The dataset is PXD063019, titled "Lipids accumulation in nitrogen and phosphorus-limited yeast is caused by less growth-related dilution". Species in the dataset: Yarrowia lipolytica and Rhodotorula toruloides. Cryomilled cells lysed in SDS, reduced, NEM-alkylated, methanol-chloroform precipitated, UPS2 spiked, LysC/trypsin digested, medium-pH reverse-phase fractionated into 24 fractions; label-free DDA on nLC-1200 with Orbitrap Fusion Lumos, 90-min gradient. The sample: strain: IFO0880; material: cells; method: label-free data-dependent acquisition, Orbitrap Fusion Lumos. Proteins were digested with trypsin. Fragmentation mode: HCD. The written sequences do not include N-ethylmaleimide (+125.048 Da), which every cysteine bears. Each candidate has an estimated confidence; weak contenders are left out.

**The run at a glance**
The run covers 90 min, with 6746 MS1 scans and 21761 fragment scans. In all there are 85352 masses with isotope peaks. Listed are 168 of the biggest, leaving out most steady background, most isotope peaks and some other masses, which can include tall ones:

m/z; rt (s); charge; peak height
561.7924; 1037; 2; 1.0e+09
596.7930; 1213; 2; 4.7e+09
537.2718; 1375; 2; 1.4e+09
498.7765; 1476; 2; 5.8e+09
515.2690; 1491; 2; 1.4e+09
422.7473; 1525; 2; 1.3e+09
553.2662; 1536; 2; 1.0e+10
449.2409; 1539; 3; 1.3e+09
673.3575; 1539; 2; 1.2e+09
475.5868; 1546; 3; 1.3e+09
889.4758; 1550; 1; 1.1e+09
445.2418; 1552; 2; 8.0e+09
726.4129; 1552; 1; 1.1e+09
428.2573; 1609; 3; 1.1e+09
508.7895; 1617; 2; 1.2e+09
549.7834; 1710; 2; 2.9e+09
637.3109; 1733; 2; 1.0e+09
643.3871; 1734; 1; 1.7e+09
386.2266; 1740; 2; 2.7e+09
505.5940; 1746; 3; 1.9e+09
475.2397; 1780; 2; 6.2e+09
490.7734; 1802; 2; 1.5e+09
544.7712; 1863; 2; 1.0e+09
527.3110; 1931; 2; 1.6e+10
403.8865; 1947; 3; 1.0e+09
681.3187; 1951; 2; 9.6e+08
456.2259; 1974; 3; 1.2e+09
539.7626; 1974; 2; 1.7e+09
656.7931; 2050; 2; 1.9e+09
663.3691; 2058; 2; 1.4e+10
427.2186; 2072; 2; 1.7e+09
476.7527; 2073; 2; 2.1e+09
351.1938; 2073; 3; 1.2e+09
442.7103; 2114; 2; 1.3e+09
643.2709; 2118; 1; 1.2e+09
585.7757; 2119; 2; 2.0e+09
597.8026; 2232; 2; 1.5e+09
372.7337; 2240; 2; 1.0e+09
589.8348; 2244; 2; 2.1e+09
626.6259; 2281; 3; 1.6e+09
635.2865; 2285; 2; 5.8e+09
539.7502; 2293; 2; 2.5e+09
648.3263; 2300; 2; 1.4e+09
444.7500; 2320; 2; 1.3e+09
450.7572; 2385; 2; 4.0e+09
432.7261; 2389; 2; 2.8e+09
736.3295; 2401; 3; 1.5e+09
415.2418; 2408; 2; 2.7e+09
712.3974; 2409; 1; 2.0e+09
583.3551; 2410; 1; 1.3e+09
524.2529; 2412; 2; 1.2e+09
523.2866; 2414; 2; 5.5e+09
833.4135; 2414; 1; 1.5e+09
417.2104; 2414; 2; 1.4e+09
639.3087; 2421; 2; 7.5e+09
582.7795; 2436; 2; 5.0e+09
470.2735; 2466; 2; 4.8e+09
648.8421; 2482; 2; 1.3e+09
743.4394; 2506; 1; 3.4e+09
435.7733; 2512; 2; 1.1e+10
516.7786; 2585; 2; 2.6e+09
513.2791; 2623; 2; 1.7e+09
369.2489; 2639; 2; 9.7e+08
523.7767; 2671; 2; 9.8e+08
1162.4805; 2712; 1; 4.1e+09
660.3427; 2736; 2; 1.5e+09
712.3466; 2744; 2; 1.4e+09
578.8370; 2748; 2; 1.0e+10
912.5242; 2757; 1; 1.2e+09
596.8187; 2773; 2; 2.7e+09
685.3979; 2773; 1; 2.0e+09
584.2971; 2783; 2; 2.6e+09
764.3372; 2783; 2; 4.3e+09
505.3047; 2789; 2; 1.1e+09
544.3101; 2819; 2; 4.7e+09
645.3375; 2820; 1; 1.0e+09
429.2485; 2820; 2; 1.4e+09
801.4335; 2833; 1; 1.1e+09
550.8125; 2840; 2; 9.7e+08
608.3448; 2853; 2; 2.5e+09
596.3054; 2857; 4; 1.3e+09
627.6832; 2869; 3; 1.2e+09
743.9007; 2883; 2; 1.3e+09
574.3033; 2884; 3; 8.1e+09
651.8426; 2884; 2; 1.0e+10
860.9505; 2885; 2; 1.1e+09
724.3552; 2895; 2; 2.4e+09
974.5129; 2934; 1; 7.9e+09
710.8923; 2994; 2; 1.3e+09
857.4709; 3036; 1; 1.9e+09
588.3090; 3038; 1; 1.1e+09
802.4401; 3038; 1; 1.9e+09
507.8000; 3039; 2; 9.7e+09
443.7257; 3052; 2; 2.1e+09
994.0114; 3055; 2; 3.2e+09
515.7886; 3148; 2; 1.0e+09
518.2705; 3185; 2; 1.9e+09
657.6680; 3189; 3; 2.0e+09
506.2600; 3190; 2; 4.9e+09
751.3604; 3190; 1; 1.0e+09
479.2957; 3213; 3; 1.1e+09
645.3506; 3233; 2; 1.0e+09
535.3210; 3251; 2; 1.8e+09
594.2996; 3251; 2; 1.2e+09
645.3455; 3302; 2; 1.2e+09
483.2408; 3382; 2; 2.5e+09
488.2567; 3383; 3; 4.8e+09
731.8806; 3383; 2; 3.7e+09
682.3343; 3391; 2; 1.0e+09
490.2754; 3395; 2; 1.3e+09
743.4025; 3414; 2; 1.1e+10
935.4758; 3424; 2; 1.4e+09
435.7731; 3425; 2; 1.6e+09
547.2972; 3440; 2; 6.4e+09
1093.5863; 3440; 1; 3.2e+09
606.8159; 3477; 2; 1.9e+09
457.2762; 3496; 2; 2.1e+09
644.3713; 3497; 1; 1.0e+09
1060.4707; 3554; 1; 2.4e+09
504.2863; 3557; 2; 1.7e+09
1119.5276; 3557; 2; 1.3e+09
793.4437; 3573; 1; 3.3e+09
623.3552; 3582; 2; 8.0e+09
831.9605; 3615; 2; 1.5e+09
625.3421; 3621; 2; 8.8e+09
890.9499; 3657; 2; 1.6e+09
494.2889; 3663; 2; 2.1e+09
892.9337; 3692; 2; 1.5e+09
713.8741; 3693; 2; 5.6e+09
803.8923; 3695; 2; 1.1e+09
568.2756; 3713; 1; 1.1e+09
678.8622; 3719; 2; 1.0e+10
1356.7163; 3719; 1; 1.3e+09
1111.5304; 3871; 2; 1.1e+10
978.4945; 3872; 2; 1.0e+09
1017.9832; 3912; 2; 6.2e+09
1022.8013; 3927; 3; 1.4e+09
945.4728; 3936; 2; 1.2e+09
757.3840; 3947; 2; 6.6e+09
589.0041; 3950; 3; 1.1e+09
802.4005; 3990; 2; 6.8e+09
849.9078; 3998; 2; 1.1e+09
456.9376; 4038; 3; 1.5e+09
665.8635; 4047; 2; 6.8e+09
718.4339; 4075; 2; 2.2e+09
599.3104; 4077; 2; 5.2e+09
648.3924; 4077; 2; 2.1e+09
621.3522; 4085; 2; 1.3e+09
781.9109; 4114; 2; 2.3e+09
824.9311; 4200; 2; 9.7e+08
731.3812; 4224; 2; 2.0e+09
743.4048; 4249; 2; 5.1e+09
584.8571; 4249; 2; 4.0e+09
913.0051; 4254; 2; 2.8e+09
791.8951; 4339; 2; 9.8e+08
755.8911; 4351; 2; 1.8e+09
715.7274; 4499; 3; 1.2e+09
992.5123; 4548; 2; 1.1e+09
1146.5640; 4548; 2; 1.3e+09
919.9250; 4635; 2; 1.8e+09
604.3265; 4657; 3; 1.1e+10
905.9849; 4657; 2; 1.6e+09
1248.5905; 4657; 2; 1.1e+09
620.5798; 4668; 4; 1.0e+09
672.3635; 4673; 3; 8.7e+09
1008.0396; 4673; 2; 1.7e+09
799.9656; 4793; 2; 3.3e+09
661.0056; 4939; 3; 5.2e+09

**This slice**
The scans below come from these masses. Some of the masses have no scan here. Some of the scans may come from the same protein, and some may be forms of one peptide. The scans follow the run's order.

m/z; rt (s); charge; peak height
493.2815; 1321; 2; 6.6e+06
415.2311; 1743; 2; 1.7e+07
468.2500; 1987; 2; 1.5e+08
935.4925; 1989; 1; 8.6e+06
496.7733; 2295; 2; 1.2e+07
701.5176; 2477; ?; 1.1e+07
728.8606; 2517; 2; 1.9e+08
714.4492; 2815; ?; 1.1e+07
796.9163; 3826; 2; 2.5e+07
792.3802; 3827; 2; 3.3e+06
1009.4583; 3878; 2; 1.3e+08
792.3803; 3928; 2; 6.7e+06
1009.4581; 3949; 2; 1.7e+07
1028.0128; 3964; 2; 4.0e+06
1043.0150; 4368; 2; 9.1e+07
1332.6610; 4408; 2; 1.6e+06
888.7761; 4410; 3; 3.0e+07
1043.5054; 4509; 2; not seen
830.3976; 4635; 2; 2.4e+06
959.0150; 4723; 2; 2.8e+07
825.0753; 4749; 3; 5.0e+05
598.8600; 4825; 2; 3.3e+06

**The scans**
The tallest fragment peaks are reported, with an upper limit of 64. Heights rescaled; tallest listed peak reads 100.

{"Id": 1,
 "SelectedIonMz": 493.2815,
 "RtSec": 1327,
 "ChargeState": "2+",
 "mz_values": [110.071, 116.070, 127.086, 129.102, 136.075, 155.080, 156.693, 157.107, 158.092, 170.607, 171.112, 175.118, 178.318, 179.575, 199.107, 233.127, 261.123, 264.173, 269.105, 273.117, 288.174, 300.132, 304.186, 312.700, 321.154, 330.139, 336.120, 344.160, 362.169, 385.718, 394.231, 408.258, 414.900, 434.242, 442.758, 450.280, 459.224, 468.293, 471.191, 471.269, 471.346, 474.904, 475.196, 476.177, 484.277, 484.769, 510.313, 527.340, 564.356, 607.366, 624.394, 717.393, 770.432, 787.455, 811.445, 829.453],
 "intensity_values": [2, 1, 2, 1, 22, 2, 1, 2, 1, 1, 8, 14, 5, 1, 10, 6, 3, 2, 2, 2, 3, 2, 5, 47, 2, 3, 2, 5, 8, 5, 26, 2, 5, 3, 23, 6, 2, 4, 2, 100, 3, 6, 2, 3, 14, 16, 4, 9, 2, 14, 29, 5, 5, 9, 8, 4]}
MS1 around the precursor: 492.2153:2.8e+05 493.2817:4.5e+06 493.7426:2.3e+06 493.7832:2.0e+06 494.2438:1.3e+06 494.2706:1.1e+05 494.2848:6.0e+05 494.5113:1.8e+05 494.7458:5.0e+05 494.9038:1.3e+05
Peak identities: 175.118 [y1]; 527.340 [y4]; 264.173 [y4++]; 624.394 [y5]; 312.700 [y5++]; 787.455 [y6]; 394.231 [y6++]; 442.758 [y7++]; 199.107 [b2]; 362.169 [b3]; 459.224 [b4]; 811.445 [b7]; 157.107 [y1-H2O]; 158.092 [y1-NH3]; 510.313 [y4-NH3]; 607.366 [y5-NH3]; 304.186 [y5-NH3++]; 770.432 [y6-NH3]; 385.718 [y6-NH3++]; 434.242 [y7-NH3++]; 344.160 [b3-H2O]; 171.112 [a2]; 484.277 [precursor-H2O++]; 484.769 [precursor-NH3++]; 233.127 [int(PY-CO)]; 261.123 [int(PY)]; 450.280 [int(PPVR)]; 136.075 [immonium Y]
Shortlist:
- TPYPPVRR - moderate
Protein: Prolyl endopeptidase (AAT19DRAFT_14232, A0A2T0AB22), if the peptide is right

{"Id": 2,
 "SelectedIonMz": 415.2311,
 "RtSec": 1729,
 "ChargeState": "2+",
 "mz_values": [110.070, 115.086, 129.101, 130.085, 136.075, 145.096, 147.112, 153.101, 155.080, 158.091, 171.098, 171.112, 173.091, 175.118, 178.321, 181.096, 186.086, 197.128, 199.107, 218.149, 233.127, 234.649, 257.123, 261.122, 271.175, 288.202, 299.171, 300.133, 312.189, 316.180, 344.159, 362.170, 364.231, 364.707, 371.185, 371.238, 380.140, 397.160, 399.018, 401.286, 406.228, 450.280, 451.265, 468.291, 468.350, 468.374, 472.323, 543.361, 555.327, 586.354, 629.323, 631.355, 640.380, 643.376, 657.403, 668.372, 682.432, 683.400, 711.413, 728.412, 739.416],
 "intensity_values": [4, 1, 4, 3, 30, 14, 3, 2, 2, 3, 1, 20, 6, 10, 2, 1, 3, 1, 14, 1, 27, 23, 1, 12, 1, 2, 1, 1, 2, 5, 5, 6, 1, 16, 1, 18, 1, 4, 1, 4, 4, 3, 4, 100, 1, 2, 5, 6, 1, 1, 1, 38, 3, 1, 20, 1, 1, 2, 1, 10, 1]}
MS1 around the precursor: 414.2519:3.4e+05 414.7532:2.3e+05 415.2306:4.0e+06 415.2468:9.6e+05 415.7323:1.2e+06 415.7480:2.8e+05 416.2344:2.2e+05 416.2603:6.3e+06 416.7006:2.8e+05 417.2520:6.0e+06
Peak identities: 175.118 [y1]; 371.238 [y3]; 468.291 [y4]; 234.649 [y4++]; 631.355 [y5]; 316.180 [y5++]; 728.412 [y6]; 364.707 [y6++]; 199.107 [b2]; 362.170 [b3]; 158.091 [y1-NH3]; 450.280 [y4-H2O]; 451.265 [y4-NH3]; 181.096 [b2-H2O]; 344.159 [b3-H2O]; 171.112 [a2]; 406.228 [precursor-H2O++]; 197.128 [int(PV)]; 233.127 [int(PY-CO)]; 261.122 [int(PY)]; 136.075 [immonium Y]
Shortlist:
- TPYPPVR - moderate
Protein: Prolyl endopeptidase (AAT19DRAFT_14232, A0A2T0AB22), if the peptide is right

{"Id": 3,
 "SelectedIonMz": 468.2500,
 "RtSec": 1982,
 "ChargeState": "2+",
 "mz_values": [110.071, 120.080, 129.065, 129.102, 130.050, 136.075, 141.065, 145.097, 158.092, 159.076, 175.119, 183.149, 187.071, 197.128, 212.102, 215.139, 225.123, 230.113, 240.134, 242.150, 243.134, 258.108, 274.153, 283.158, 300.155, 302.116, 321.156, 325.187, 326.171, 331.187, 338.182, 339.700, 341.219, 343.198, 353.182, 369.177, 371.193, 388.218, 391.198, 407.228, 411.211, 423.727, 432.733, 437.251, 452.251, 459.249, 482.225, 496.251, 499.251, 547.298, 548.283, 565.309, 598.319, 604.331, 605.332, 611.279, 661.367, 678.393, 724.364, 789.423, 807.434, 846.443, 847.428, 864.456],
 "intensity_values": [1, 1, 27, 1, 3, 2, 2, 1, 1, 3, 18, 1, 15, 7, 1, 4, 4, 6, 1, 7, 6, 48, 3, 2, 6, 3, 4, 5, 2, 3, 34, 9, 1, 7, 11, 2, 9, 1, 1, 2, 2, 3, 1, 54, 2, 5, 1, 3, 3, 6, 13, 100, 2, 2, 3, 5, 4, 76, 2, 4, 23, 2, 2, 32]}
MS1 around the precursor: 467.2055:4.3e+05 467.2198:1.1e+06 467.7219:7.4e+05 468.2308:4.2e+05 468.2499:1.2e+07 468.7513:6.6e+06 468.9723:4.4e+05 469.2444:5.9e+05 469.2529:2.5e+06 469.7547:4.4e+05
Peak identities: 175.119 [y1]; 338.182 [y2]; 437.251 [y3]; 565.309 [y4]; 283.158 [y4++]; 678.393 [y5]; 339.700 [y5++]; 807.434 [y6]; 864.456 [y7]; 432.733 [y7++]; 129.065 [b2]; 258.108 [b3]; 371.193 [b4]; 499.251 [b5]; 598.319 [b6]; 158.092 [y1-NH3]; 321.156 [y2-NH3]; 547.298 [y4-H2O]; 548.283 [y4-NH3]; 661.367 [y5-NH3]; 331.187 [y5-NH3++]; 789.423 [y6-H2O]; 846.443 [y7-H2O]; 847.428 [y7-NH3]; 423.727 [y7-H2O++]; 353.182 [b4-H2O]; 482.225 [b5-NH3]; 230.113 [a3]; 343.198 [a4]; 459.249 [precursor-H2O++]; 159.076 [int(GE-CO)]; 187.071 [int(GE)]; 215.139 [int(EL-CO)]; 225.123 [int(EL-H2O)]; 242.150 [int(LQ)]; 243.134 [int(EL)]; 300.155 [int(GEL)]; 341.219 [int(LQV)]; 391.198 [int(QVY)]; 136.075 [immonium Y]
Shortlist:
- AGELQVYR - very high
Protein: Prolyl endopeptidase (AAT19DRAFT_14232, A0A2T0AB22)

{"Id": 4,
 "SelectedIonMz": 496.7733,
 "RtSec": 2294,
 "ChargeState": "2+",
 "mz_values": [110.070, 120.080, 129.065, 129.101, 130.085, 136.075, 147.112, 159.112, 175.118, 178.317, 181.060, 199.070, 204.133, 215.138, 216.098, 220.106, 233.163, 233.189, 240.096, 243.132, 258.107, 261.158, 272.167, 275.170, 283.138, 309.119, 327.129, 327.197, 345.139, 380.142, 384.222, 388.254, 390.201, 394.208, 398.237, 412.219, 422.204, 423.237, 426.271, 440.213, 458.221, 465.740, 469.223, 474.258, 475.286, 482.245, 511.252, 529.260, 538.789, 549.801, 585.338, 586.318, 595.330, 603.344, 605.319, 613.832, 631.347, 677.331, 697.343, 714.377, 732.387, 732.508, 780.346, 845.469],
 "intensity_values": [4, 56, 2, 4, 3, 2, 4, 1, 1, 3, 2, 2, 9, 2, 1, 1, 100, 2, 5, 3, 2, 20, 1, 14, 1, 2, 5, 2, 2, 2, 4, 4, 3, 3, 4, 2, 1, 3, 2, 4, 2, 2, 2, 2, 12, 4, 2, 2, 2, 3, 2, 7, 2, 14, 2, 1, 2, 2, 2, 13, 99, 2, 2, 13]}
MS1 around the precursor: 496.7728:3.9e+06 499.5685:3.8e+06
Peak identities: 147.112 [y1]; 204.133 [y2]; 275.170 [y3]; 388.254 [y4]; 475.286 [y5]; 603.344 [y6]; 732.387 [y7]; 845.469 [y8]; 423.237 [y8++]; 261.158 [b2]; 390.201 [b3]; 129.101 [y1-H2O]; 130.085 [y1-NH3]; 585.338 [y6-H2O]; 586.318 [y6-NH3]; 714.377 [y7-H2O]; 233.163 [a2]; 129.065 [int(AG)]; 215.138 [int(IE-CO)]; 216.098 [int(QS)]; 240.096 [int(EQ-H2O)]; 243.132 [int(IE)]; 258.107 [int(EQ)]; 327.129 [int(EQS-H2O)]; 345.139 [int(EQS)]; 458.221 [int(IEQS)]; 120.080 [immonium F]
Shortlist:
- FIEQSLAGK - very high
Protein: glutathione transferase (FGENESH: predicted gene_1.483, A0A0K3C7I6)

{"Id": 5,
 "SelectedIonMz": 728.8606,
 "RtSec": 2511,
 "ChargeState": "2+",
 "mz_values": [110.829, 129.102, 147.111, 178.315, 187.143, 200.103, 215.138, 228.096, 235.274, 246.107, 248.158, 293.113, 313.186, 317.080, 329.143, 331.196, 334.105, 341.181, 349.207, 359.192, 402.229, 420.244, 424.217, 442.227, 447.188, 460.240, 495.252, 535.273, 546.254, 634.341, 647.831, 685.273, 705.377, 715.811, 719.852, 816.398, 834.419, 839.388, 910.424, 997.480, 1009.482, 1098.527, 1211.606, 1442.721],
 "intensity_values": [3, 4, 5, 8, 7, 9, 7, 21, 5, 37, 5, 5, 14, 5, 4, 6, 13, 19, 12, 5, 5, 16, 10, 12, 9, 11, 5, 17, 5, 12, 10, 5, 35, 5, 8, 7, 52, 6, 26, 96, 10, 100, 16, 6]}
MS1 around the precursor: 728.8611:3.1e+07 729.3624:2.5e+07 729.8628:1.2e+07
Peak identities: 147.111 [y1]; 248.158 [y2]; 349.207 [y3]; 420.244 [y4]; 535.273 [y5]; 634.341 [y6]; 705.377 [y7]; 834.419 [y8]; 997.480 [y9]; 1098.527 [y10]; 1211.606 [y11]; 246.107 [b3]; 359.192 [b4]; 460.240 [b5]; 129.102 [y1-H2O]; 331.196 [y3-H2O]; 402.229 [y4-H2O]; 816.398 [y8-H2O]; 647.831 [y12-H2O++]; 228.096 [b3-H2O]; 341.181 [b4-H2O]; 442.227 [b5-H2O]; 719.852 [precursor-H2O++]; 187.143 [int(TL-CO)]; 215.138 [int(TL)]; 293.113 [int(YE)]
Shortlist:
- SGTLTYEAVDATTK - very high
Protein: Succinate--CoA ligase [ADP-forming] subunit alpha, mitochondrial (AAT19DRAFT_16144, A0A2T0A5U1)

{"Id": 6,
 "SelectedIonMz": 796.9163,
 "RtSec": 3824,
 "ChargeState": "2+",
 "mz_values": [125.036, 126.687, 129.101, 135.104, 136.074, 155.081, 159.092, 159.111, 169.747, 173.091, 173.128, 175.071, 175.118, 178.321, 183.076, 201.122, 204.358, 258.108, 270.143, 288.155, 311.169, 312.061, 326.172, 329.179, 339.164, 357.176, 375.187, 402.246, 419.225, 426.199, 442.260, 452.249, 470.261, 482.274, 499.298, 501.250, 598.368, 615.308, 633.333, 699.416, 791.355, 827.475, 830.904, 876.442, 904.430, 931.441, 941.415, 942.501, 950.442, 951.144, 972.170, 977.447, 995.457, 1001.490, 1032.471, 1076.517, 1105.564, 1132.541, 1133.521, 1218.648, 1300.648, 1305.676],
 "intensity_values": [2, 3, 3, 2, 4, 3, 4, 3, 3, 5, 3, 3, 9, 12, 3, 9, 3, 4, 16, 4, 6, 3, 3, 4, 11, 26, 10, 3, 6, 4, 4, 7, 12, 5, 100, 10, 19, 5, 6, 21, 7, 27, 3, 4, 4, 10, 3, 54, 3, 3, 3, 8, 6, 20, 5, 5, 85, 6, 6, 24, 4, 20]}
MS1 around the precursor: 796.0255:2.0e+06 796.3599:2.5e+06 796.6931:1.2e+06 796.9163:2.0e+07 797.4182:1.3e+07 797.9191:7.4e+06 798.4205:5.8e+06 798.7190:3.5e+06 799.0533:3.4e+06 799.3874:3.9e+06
Peak identities: 175.118 [y1]; 402.246 [y3]; 499.298 [y4]; 598.368 [y5]; 699.416 [y6]; 827.475 [y7]; 942.501 [y8]; 1105.564 [y9]; 1218.648 [y10]; 1305.676 [y11]; 175.071 [b2]; 288.155 [b3]; 375.187 [b4]; 482.274 [y4-NH3]; 270.143 [b3-H2O]; 357.176 [b4-H2O]; 470.261 [b5-H2O]; 1076.517 [b10-H2O]; 173.128 [int(SL-CO)]; 201.122 [int(SL)]; 311.169 [int(VPN)]; 136.074 [immonium Y]
Shortlist:
- SSLSLYDQTVPNLR - very high
Protein: Succinate--CoA ligase [ADP-forming] subunit alpha, mitochondrial (AAT19DRAFT_16144, A0A2T0A5U1)

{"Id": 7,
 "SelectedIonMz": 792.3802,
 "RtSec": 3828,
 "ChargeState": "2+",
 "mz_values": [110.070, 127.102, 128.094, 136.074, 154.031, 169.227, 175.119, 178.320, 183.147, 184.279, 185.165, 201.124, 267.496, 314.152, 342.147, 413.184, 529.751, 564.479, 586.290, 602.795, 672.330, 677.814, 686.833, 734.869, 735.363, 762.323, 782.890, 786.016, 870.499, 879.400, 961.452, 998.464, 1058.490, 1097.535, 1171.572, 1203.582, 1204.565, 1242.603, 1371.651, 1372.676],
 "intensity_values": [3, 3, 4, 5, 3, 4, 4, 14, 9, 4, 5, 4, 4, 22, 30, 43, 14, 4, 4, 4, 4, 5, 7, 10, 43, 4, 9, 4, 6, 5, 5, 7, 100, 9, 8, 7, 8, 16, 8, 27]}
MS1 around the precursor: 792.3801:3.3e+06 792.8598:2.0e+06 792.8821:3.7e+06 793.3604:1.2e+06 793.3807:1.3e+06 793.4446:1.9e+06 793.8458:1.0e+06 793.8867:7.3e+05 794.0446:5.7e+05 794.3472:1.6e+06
Peak identities: 175.119 [y1]; 1058.490 [y9]; 529.751 [y9++]; 1171.572 [y10]; 586.290 [y10++]; 1242.603 [y11]; 342.147 [b2]; 413.184 [b3]; 314.152 [a2]
Shortlist:
- CLALPTEQEMPAR - high
Protein: 60s ribosomal protein l31 (AAT19DRAFT_15142, A0A2T0A6E2)

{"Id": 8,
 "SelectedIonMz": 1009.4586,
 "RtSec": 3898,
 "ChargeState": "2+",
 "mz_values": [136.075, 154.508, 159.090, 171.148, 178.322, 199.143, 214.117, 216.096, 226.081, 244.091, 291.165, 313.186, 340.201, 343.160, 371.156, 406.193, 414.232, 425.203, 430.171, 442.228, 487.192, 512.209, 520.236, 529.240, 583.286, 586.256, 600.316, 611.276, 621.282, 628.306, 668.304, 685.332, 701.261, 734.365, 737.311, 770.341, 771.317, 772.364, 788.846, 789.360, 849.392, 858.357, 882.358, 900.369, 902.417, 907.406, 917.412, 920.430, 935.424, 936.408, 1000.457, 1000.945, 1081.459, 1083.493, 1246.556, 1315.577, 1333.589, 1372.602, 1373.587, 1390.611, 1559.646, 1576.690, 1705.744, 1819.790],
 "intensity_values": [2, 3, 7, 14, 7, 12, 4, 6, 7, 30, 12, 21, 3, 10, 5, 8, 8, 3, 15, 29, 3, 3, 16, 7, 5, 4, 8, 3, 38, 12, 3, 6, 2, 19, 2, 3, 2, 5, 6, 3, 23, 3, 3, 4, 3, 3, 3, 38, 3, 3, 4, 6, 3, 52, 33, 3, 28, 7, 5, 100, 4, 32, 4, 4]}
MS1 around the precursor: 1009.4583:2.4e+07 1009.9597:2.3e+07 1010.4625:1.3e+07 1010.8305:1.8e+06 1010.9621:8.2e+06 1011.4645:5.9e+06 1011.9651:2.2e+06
Peak identities: 291.165 [y3]; 406.193 [y4]; 520.236 [y5]; 621.282 [y6]; 734.365 [y7]; 849.392 [y8]; 920.430 [y9]; 1083.493 [y10]; 1246.556 [y11]; 1333.589 [y12]; 1390.611 [y13]; 1576.690 [y14]; 788.846 [y14++]; 1705.744 [y15]; 199.143 [b2]; 313.186 [b3]; 442.228 [b4]; 628.306 [b5]; 685.332 [b6]; 772.364 [b7]; 935.424 [b8]; 902.417 [y9-H2O]; 1315.577 [y12-H2O]; 1372.602 [y13-H2O]; 1373.587 [y13-NH3]; 425.203 [b4-NH3]; 611.276 [b5-NH3]; 668.304 [b6-NH3]; 917.412 [b8-H2O]; 1081.459 [b9-NH3]; 171.148 [a2]; 414.232 [a4]; 600.316 [a5]; 1000.457 [precursor-H2O++]; 1000.945 [precursor-NH3++]; 214.117 [int(VN)]; 216.096 [int(TN)]; 226.081 [int(NE-H2O)]; 244.091 [int(NE)]; 343.160 [int(VNE)]; 430.171 [int(NEW)]; 487.192 [int(NEWG)]; 529.240 [int(VNEW)]; 136.075 [immonium Y]; 159.090 [immonium W]
Shortlist:
- VVNEWGSYYADITNDGSK - very high
Protein: Prolyl endopeptidase (AAT19DRAFT_14232, A0A2T0AB22)

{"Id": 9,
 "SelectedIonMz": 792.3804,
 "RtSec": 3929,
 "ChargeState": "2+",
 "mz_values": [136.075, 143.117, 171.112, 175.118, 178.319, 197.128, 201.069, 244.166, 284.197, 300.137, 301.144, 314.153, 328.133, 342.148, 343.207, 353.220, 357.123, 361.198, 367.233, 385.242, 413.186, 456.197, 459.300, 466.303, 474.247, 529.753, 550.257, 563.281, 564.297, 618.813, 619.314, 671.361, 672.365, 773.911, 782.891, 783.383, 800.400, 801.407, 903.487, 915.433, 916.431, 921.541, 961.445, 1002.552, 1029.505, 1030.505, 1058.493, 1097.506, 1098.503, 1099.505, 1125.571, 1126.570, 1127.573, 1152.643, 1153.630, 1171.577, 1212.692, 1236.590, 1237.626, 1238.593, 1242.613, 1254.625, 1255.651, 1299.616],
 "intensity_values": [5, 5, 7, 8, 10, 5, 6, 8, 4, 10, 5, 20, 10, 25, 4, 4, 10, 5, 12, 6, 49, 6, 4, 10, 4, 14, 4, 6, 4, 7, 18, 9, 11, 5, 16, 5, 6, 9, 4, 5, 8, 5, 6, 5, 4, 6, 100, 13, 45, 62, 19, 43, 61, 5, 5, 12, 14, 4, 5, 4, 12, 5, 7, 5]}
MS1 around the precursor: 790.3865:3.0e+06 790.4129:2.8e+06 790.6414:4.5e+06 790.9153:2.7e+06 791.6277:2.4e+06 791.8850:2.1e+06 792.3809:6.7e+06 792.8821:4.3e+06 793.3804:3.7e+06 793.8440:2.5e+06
Same precursor as scan 7, but 2 min later. The peaks in common include scan 7's b2, b3, y1, y9, y9++, y10 and y11.
Peak identities: 175.118 [y1]; 343.207 [y3]; 474.247 [y4]; 961.445 [y8]; 1058.493 [y9]; 529.753 [y9++]; 1171.577 [y10]; 1242.613 [y11]; 342.148 [b2]; 413.186 [b3]; 201.069 [a1]; 314.153 [a2]; 783.383 [precursor-H2O++]; 300.137 [int(MPA)]
Shortlist:
- CLALPTEQEMPAR - very high
Protein: 60s ribosomal protein l31 (AAT19DRAFT_15142, A0A2T0A6E2)

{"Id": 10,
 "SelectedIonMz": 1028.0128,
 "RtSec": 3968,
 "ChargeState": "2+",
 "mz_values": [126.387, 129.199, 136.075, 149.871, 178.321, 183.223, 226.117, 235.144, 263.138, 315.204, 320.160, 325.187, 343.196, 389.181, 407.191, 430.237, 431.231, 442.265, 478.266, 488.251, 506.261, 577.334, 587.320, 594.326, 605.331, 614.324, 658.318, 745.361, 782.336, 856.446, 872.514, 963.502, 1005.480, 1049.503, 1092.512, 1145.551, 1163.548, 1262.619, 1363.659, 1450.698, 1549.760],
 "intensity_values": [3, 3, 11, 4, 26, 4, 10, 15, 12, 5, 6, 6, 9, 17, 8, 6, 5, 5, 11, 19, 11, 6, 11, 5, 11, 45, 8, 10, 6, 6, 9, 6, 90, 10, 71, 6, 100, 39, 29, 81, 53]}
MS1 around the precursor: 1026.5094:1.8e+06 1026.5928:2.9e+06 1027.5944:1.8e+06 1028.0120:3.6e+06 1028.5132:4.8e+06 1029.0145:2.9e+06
Peak identities: 430.237 [y4]; 614.324 [y6]; 745.361 [y7]; 1005.480 [y9]; 1092.512 [y10]; 1163.548 [y11]; 1262.619 [y12]; 1363.659 [y13]; 1450.698 [y14]; 1549.760 [y15]; 263.138 [b2]; 320.160 [b3]; 407.191 [b4]; 506.261 [b5]; 605.331 [b6]; 963.502 [b10]; 1145.551 [y11-H2O]; 389.181 [b4-H2O]; 488.251 [b5-H2O]; 587.320 [b6-H2O]; 235.144 [a2]; 478.266 [a5]; 577.334 [a6]; 343.196 [int(VGSV)]; 136.075 [immonium Y]
Shortlist:
- YVGSVVSTVASPYMPSPSAR - very high
Protein: FGENESH: predicted gene_17.133 protein (FGENESH: predicted gene_17.133, A0A0K3CP68)

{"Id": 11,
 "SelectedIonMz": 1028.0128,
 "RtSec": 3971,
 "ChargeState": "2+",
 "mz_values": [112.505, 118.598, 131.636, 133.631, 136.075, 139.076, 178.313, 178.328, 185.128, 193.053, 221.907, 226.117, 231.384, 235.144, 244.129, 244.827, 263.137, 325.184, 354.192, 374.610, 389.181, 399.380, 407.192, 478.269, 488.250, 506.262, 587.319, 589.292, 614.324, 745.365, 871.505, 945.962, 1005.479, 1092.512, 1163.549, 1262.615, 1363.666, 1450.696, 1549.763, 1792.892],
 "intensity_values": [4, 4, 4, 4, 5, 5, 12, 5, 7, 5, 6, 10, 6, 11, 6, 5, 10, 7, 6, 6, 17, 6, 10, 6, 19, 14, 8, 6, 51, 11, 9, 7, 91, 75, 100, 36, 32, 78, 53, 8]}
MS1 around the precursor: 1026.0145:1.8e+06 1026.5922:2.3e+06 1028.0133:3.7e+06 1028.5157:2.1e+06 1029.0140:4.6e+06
The same precursor as scan 10 and at about the same time. Shared peaks include scan 10's y7, y9, y10, y11, y12, y13, y14 and y15.
Peak identities: 614.324 [y6]; 745.365 [y7]; 1005.479 [y9]; 1092.512 [y10]; 1163.549 [y11]; 1262.615 [y12]; 1363.666 [y13]; 1450.696 [y14]; 1549.763 [y15]; 1792.892 [y18]; 263.137 [b2]; 407.192 [b4]; 506.262 [b5]; 389.181 [b4-H2O]; 488.250 [b5-H2O]; 587.319 [b6-H2O]; 235.144 [a2]; 226.117 [int(VGS-H2O)]; 244.129 [int(VGS)]; 136.075 [immonium Y]
Shortlist:
- YVGSVVSTVASPYMPSPSAR - very high
Protein: FGENESH: predicted gene_17.133 protein (FGENESH: predicted gene_17.133, A0A0K3CP68)

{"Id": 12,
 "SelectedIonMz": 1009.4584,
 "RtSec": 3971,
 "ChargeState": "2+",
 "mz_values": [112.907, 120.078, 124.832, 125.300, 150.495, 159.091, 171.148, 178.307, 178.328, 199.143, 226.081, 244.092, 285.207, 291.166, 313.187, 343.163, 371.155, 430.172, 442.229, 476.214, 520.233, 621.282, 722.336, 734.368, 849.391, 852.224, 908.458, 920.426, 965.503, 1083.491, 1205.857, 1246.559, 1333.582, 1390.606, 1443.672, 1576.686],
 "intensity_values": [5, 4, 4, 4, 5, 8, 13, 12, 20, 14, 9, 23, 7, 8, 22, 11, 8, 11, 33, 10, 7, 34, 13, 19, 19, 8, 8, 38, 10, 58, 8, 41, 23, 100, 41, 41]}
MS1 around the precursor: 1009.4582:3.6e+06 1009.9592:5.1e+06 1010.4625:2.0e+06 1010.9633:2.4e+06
Same precursor as scan 8. Shared peaks include that scan's y7, y8, y9, y10, y11, y12, y13 and y14.
Peak identities: 291.166 [y3]; 520.233 [y5]; 621.282 [y6]; 734.368 [y7]; 849.391 [y8]; 920.426 [y9]; 1083.491 [y10]; 1246.559 [y11]; 1333.582 [y12]; 1390.606 [y13]; 1576.686 [y14]; 199.143 [b2]; 313.187 [b3]; 442.229 [b4]; 171.148 [a2]; 226.081 [int(NE-H2O)]; 244.092 [int(NE)]; 430.172 [int(NEW)]; 159.091 [immonium W]
Shortlist:
- VVNEWGSYYADITNDGSK - very high
Protein: Prolyl endopeptidase (AAT19DRAFT_14232, A0A2T0AB22)

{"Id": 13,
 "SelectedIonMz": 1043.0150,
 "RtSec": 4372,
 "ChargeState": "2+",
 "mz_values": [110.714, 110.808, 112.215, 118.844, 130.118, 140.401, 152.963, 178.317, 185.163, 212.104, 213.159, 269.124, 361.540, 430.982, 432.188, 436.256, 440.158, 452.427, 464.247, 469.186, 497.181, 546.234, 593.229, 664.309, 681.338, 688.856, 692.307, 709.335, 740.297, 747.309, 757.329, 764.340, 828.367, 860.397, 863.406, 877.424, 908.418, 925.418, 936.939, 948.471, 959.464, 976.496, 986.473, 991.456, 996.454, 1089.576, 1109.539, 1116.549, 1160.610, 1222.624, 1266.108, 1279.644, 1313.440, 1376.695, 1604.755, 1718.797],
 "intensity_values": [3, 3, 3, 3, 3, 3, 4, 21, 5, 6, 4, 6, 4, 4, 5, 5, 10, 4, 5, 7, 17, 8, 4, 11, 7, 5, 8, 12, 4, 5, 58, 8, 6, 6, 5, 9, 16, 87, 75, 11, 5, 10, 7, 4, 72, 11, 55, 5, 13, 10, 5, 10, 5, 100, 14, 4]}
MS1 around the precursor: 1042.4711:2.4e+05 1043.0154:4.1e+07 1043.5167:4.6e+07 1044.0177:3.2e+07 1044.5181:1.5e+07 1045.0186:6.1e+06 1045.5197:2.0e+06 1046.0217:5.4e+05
Peak identities: 432.188 [y3]; 546.234 [y5]; 757.329 [y7]; 828.367 [y8]; 925.418 [y9]; 996.454 [y10]; 1109.539 [y11]; 1222.624 [y12]; 1279.644 [y13]; 1376.695 [y14]; 688.856 [y14++]; 1604.755 [y15]; 1718.797 [y16]; 936.939 [y18++]; 986.473 [y19++]; 213.159 [b2]; 709.335 [b6]; 863.406 [b8]; 976.496 [b9]; 1089.576 [b10]; 1160.610 [b11]; 740.297 [y7-NH3]; 464.247 [b5-NH3]; 692.307 [b6-NH3]; 959.464 [b9-NH3]; 185.163 [a2]; 681.338 [a6]; 212.104 [int(PN)]; 269.124 [int(GPN)]; 440.158 [int(PNC)]; 497.181 [int(GPNC)]
Shortlist:
- LVGPNCPGIIAPAPNGGGCK - very high
Protein: Succinate--CoA ligase [ADP-forming] subunit alpha, mitochondrial (AAT19DRAFT_16144, A0A2T0A5U1)

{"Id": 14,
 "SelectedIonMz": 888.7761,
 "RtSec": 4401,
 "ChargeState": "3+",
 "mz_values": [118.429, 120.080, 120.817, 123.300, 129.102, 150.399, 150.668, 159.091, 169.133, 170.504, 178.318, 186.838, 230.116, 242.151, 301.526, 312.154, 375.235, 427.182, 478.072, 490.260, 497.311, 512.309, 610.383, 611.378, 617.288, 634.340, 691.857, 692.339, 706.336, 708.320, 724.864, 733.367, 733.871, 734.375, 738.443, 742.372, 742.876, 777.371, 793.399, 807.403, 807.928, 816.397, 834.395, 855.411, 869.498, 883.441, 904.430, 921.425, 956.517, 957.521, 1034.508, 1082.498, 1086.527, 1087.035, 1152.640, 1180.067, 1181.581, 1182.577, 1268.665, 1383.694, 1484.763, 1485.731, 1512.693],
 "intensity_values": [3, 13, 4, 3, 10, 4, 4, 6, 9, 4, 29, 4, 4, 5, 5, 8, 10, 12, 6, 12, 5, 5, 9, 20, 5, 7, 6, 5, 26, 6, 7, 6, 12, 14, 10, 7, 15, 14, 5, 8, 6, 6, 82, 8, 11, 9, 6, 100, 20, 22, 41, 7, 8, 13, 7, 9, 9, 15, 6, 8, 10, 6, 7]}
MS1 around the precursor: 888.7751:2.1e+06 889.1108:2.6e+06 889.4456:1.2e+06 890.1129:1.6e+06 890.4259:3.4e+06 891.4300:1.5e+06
Peak identities: 375.235 [y3]; 490.260 [y4]; 706.336 [y6]; 777.371 [y7]; 834.395 [y8]; 921.425 [y9]; 1034.508 [y10]; 1181.581 [y11]; 1512.693 [y14]; 497.311 [b5]; 610.383 [b6]; 738.443 [b7]; 869.498 [b8]; 956.517 [b9]; 1152.640 [b11]; 634.340 [b12++]; 691.857 [b13++]; 742.372 [b14++]; 816.397 [y8-H2O]; 733.367 [b14-H2O++]; 733.871 [b14-NH3++]; 807.403 [b15-NH3++]; 242.151 [int(LQ)]; 312.154 [int(PVD)]; 427.182 [int(PVDD)]; 120.080 [immonium F]; 734.375 [b14-NH3++ M+1]; 957.521 [b9 M+1]
Shortlist:
- KPVTALQMSPVDDTFLSGATDDTVR - very high
Protein: BY PROTMAP: gi|472581817|gb|EMS19532.1| WD repeat protein 82 [Rhodosporidium toruloides NP11] gi|647402554|emb|CDR48787.1| RHTO0S20e01376g1_1 [Rhodosporidium toruloides] (FGENESH: predicted gene_15.57, A0A0K3CR24)

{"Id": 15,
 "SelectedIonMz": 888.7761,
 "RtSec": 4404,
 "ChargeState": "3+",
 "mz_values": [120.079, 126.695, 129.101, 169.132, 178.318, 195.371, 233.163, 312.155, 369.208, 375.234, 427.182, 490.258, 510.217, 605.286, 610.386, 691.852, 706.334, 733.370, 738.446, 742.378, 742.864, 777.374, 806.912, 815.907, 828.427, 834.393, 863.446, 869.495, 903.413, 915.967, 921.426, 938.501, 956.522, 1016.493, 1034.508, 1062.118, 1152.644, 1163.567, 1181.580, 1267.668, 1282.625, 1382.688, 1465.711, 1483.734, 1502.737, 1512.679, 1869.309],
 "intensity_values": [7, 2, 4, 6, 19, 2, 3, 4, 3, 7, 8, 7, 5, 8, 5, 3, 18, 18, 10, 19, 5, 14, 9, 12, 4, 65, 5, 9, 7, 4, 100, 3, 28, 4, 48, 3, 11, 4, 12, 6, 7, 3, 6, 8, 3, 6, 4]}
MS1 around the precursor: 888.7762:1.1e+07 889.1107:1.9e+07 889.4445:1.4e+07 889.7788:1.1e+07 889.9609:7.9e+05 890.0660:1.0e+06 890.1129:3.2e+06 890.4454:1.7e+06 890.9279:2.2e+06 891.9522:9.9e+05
The same precursor as scan 14 and at about the same time. Recurring here: scan 14's y4, y6, y7, y8, y9, y10, y11 and y14.
Peak identities: 375.234 [y3]; 490.258 [y4]; 605.286 [y5]; 706.334 [y6]; 777.374 [y7]; 834.393 [y8]; 921.426 [y9]; 1034.508 [y10]; 1181.580 [y11]; 1282.625 [y12]; 1512.679 [y14]; 610.386 [b6]; 738.446 [b7]; 869.495 [b8]; 956.522 [b9]; 1152.644 [b11]; 1267.668 [b12]; 1382.688 [b13]; 691.852 [b13++]; 1483.734 [b14]; 742.378 [b14++]; 815.907 [b15++]; 915.967 [b17++]; 903.413 [y9-H2O]; 1016.493 [y10-H2O]; 1163.567 [y11-H2O]; 938.501 [b9-H2O]; 733.370 [b14-H2O++]; 806.912 [b15-H2O++]; 863.446 [b16-H2O++]; 312.155 [int(PVD)]; 427.182 [int(PVDD)]; 120.079 [immonium F]
Shortlist:
- KPVTALQMSPVDDTFLSGATDDTVR - very high
Protein: BY PROTMAP: gi|472581817|gb|EMS19532.1| WD repeat protein 82 [Rhodosporidium toruloides NP11] gi|647402554|emb|CDR48787.1| RHTO0S20e01376g1_1 [Rhodosporidium toruloides] (FGENESH: predicted gene_15.57, A0A0K3CR24)

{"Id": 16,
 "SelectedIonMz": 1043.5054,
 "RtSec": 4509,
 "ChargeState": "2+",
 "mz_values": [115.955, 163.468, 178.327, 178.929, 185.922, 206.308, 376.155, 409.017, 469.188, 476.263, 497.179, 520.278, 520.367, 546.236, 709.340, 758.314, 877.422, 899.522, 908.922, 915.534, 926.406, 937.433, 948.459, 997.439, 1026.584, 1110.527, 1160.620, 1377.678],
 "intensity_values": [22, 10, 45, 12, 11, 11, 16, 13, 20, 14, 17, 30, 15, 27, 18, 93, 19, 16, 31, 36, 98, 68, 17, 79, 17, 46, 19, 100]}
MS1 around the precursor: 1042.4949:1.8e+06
Compared with scan 13, the neutral mass is about 0.98 Da heavier. Recurring here: scan 13's b6, b11 and y5. Moved by the same mass: scan 13's y7 to 758.314, y9 to 926.406, y10 to 997.439, y11 to 1110.527, y14 to 1377.678.
Peak identities: 546.236 [y5]; 758.314 [y7]; 926.406 [y9]; 997.439 [y10]; 1110.527 [y11]; 1377.678 [y14]; 908.922 [y17++]; 937.433 [y18++]; 709.340 [b6]; 1160.620 [b11]; 497.179 [int(GPNC)]
Shortlist:
- LVGPNCPGIIAPAPN(deam)GGGCK - high
Protein: Succinate--CoA ligase [ADP-forming] subunit alpha, mitochondrial (AAT19DRAFT_16144, A0A2T0A5U1)

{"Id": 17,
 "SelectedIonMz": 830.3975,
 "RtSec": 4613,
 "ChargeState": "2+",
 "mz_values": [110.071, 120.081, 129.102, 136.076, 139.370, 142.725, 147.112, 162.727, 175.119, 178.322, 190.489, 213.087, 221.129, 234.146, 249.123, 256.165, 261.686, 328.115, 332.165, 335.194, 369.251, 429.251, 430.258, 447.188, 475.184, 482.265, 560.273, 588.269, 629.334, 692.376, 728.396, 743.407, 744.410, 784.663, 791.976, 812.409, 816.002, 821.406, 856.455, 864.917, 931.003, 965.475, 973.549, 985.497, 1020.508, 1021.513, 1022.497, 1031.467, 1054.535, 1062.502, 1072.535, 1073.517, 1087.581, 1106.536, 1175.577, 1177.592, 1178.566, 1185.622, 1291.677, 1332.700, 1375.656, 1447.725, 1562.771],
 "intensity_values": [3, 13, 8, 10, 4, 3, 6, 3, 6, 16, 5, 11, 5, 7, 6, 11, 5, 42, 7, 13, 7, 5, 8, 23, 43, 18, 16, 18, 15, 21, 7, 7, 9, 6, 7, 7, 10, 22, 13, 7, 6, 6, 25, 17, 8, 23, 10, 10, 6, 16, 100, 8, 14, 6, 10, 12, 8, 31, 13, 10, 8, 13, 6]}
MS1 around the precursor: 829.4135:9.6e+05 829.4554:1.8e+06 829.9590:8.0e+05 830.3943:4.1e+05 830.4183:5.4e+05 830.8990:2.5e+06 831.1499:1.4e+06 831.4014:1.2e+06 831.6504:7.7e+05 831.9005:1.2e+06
Peak identities: 147.112 [y1]; 234.146 [y2]; 335.194 [y3]; 482.265 [y4]; 629.334 [y5]; 728.396 [y6]; 856.455 [y7]; 985.497 [y8]; 1072.535 [y9]; 1185.622 [y10]; 1332.700 [y11]; 1447.725 [y12]; 213.087 [b2]; 328.115 [b3]; 475.184 [b4]; 588.269 [b5]; 1031.467 [b9]; 129.102 [y1-H2O]; 1054.535 [y9-H2O]; 447.188 [a4]; 560.273 [a5]; 821.406 [precursor-H2O++]; 221.129 [int(FT-CO)]; 249.123 [int(FT)]; 120.081 [immonium F]
Shortlist:
- PDDFISEQVFFTSK - very high
Protein: Prolyl endopeptidase (AAT19DRAFT_14232, A0A2T0AB22)

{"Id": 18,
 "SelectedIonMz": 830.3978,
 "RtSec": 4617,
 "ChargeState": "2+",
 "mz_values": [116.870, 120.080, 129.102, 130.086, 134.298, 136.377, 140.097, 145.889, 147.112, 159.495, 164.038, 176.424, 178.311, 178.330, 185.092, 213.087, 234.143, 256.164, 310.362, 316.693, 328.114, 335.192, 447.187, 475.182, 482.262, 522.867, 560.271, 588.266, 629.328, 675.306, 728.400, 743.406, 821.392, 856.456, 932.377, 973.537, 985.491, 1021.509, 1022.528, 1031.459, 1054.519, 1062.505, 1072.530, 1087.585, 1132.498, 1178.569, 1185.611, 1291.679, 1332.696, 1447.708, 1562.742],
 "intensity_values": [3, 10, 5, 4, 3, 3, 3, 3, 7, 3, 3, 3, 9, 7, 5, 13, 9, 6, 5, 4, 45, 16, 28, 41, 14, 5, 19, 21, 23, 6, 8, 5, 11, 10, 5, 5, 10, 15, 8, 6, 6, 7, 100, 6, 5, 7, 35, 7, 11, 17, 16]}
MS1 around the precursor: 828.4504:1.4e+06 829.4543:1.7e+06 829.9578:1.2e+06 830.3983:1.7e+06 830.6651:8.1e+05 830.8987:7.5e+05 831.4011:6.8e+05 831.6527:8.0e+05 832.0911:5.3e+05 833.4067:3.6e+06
Same precursor as scan 17 and at about the same time. The peaks in common include that scan's y5, y6, y7, y8, y9, y10, y11 and y12.
Peak identities: 147.112 [y1]; 234.143 [y2]; 335.192 [y3]; 482.262 [y4]; 629.328 [y5]; 728.400 [y6]; 856.456 [y7]; 985.491 [y8]; 1072.530 [y9]; 1185.611 [y10]; 1332.696 [y11]; 1447.708 [y12]; 1562.742 [y13]; 213.087 [b2]; 328.114 [b3]; 475.182 [b4]; 588.266 [b5]; 675.306 [b6]; 1031.459 [b9]; 129.102 [y1-H2O]; 130.086 [y1-NH3]; 1054.519 [y9-H2O]; 185.092 [a2]; 447.187 [a4]; 560.271 [a5]; 821.392 [precursor-H2O++]; 120.080 [immonium F]
Shortlist:
- PDDFISEQVFFTSK - very high
Protein: Prolyl endopeptidase (AAT19DRAFT_14232, A0A2T0AB22)

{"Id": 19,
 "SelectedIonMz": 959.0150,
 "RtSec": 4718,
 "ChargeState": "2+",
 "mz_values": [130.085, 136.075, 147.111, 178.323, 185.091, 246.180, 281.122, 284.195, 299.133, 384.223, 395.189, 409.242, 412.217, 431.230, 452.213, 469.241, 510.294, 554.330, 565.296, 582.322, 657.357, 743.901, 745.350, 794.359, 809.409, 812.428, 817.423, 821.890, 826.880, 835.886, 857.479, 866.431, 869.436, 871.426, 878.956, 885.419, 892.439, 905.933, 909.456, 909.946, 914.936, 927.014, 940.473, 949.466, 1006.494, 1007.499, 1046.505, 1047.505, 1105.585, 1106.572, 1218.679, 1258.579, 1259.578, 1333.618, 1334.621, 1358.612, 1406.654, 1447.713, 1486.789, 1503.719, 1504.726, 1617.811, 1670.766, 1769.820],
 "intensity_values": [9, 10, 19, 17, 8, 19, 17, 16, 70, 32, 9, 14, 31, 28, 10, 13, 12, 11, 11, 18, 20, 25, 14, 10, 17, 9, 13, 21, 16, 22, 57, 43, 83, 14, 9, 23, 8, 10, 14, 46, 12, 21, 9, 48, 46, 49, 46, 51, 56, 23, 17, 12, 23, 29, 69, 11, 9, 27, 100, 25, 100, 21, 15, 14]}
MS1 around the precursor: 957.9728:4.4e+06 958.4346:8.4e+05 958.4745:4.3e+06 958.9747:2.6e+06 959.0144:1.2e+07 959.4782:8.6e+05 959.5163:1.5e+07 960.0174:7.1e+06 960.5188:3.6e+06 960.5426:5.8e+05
Peak identities: 857.479 [y9]; 1105.585 [y11]; 1218.679 [y12]; 1486.789 [y15]; 743.901 [y15++]; 817.423 [y16++]; 284.195 [b3]; 431.230 [b4]; 812.428 [b8]; 927.014 [precursor-CH4SO++]
Shortlist:
- IGIM(ox)PGNIFTPGSVGVVSR - high
Protein: Succinate--CoA ligase [ADP-forming] subunit alpha, mitochondrial (AAT19DRAFT_16144, A0A2T0A5U1)

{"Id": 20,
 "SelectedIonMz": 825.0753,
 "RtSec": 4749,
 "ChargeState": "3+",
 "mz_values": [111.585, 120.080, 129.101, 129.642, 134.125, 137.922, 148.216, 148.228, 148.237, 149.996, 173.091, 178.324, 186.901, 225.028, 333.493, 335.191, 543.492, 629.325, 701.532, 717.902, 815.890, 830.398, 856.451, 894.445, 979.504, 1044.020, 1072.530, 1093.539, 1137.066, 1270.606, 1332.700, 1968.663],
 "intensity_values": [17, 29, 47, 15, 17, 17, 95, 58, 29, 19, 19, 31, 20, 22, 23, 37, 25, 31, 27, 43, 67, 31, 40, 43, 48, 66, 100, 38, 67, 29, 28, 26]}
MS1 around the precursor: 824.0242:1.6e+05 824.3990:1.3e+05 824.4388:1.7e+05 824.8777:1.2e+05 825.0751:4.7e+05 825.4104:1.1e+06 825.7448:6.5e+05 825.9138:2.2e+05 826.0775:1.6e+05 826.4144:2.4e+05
Against scan 18, the neutral mass is about 813.42 Da heavier. Shared peaks include scan 18's y3, y5, y7, y9 and y11.
Peak identities: 335.191 [y3]; 629.325 [y5]; 856.451 [y7]; 1072.530 [y9]; 1332.700 [y11]; 830.398 [y14++]; 894.445 [y15++]; 979.504 [y17++]; 1044.020 [y18++]; 1093.539 [y19++]; 1137.066 [y20++]; 129.101 [y1-H2O]; 1270.606 [b12-H2O]; 173.091 [a2]; 120.080 [immonium F]
Shortlist:
- EASVEGIKPDDFISEQVFFTSK - very high
Protein: Prolyl endopeptidase (AAT19DRAFT_14232, A0A2T0AB22)

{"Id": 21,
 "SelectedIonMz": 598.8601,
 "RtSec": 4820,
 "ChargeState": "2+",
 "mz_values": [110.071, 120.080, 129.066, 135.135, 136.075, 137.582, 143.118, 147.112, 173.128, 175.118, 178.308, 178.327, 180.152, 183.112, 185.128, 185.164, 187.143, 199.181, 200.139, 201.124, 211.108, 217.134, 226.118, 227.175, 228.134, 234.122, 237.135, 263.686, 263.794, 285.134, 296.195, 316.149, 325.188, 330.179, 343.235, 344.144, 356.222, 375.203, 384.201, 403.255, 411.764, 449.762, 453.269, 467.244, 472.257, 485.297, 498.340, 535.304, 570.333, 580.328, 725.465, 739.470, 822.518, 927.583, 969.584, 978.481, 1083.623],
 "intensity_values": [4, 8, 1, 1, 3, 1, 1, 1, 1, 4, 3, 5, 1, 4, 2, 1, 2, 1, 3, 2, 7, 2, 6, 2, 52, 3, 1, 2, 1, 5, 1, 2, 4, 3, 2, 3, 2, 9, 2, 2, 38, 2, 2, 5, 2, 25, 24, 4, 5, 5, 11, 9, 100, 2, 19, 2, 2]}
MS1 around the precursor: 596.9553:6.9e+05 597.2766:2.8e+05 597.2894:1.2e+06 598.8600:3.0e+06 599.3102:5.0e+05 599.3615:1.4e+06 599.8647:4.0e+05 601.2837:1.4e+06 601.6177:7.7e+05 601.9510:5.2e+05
Peak identities: 175.118 [y1]; 498.340 [y4]; 725.465 [y6]; 822.518 [y7]; 411.764 [y7++]; 969.584 [y8]; 485.297 [y8++]; 1083.623 [y9]; 228.134 [b2]; 375.203 [b3]; 472.257 [b4]; 403.255 [y7-NH3++]; 211.108 [b2-NH3]; 200.139 [a2]; 199.181 [int(LI-CO)]; 226.118 [int(PQ)]; 227.175 [int(LI)]; 325.188 [int(PQV)]; 120.080 [immonium F]
Shortlist:
- LNFPQVPLIR - very high
Protein: WD repeat protein YBl104C-like protein (Rt10032_c15g5433, A0A511KNH1)

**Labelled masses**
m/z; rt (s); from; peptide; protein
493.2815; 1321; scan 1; TPYPPVRR (uncertain); Prolyl endopeptidase (A0A2T0AB22), if the peptide is right
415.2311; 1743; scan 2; TPYPPVR (uncertain); Prolyl endopeptidase (A0A2T0AB22), if the peptide is right
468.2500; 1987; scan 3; AGELQVYR; Prolyl endopeptidase (A0A2T0AB22)
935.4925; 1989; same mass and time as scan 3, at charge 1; AGELQVYR; Prolyl endopeptidase (A0A2T0AB22)
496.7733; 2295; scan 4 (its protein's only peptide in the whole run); FIEQSLAGK; glutathione transferase (A0A0K3C7I6) (rests on one peptide)
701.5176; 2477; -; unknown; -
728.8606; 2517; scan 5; SGTLTYEAVDATTK; Succinate--CoA ligase [ADP-forming] subunit alpha, mitochondrial (A0A2T0A5U1)
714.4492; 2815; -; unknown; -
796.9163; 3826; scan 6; SSLSLYDQTVPNLR; Succinate--CoA ligase [ADP-forming] subunit alpha, mitochondrial (A0A2T0A5U1)
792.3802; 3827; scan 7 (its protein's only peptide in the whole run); CLALPTEQEMPAR; 60s ribosomal protein l31 (A0A2T0A6E2) (rests on one peptide)
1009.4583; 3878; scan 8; VVNEWGSYYADITNDGSK; Prolyl endopeptidase (A0A2T0AB22)
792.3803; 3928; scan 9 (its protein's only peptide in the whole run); CLALPTEQEMPAR; 60s ribosomal protein l31 (A0A2T0A6E2) (rests on one peptide)
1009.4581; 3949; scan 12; VVNEWGSYYADITNDGSK; Prolyl endopeptidase (A0A2T0AB22)
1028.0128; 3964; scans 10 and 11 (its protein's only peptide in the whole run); YVGSVVSTVASPYMPSPSAR; FGENESH: predicted gene_17.133 protein (A0A0K3CP68) (rests on one peptide)
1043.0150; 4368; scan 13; LVGPNCPGIIAPAPNGGGCK; Succinate--CoA ligase [ADP-forming] subunit alpha, mitochondrial (A0A2T0A5U1)
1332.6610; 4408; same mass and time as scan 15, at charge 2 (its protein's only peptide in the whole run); KPVTALQMSPVDDTFLSGATDDTVR; BY PROTMAP: gi|472581817|gb|EMS19532.1| WD repeat protein 82 [Rhodosporidium toruloides NP11] gi|647402554|emb|CDR48787.1| RHTO0S20e01376g1_1 [Rhodosporidium toruloides] (A0A0K3CR24) (rests on one peptide)
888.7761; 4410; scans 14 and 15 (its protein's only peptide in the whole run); KPVTALQMSPVDDTFLSGATDDTVR; BY PROTMAP: gi|472581817|gb|EMS19532.1| WD repeat protein 82 [Rhodosporidium toruloides NP11] gi|647402554|emb|CDR48787.1| RHTO0S20e01376g1_1 [Rhodosporidium toruloides] (A0A0K3CR24) (rests on one peptide)
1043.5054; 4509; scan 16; LVGPNCPGIIAPAPN(deam)GGGCK; Succinate--CoA ligase [ADP-forming] subunit alpha, mitochondrial (A0A2T0A5U1)
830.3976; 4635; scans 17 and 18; PDDFISEQVFFTSK; Prolyl endopeptidase (A0A2T0AB22)
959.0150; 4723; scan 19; IGIM(ox)PGNIFTPGSVGVVSR; Succinate--CoA ligase [ADP-forming] subunit alpha, mitochondrial (A0A2T0A5U1)
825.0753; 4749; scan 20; EASVEGIKPDDFISEQVFFTSK; Prolyl endopeptidase (A0A2T0AB22)
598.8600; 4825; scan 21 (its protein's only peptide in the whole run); LNFPQVPLIR; WD repeat protein YBl104C-like protein (A0A511KNH1) (rests on one peptide)

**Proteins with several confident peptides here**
- Scans 3, 8, 12, 17, 18 and 20: 4 peptides of Prolyl endopeptidase (AAT19DRAFT_14232, A0A2T0AB22). These scans cover residues 367-384 and 508-537 of its 796 residues. Scans 1 and 2 may belong here too.
- Scans 5, 6, 13, 16 and 19: 4 peptides of Succinate--CoA ligase [ADP-forming] subunit alpha, mitochondrial (AAT19DRAFT_16144, A0A2T0A5U1). These scans cover residues 27-40 and 156-208 of its 337 residues.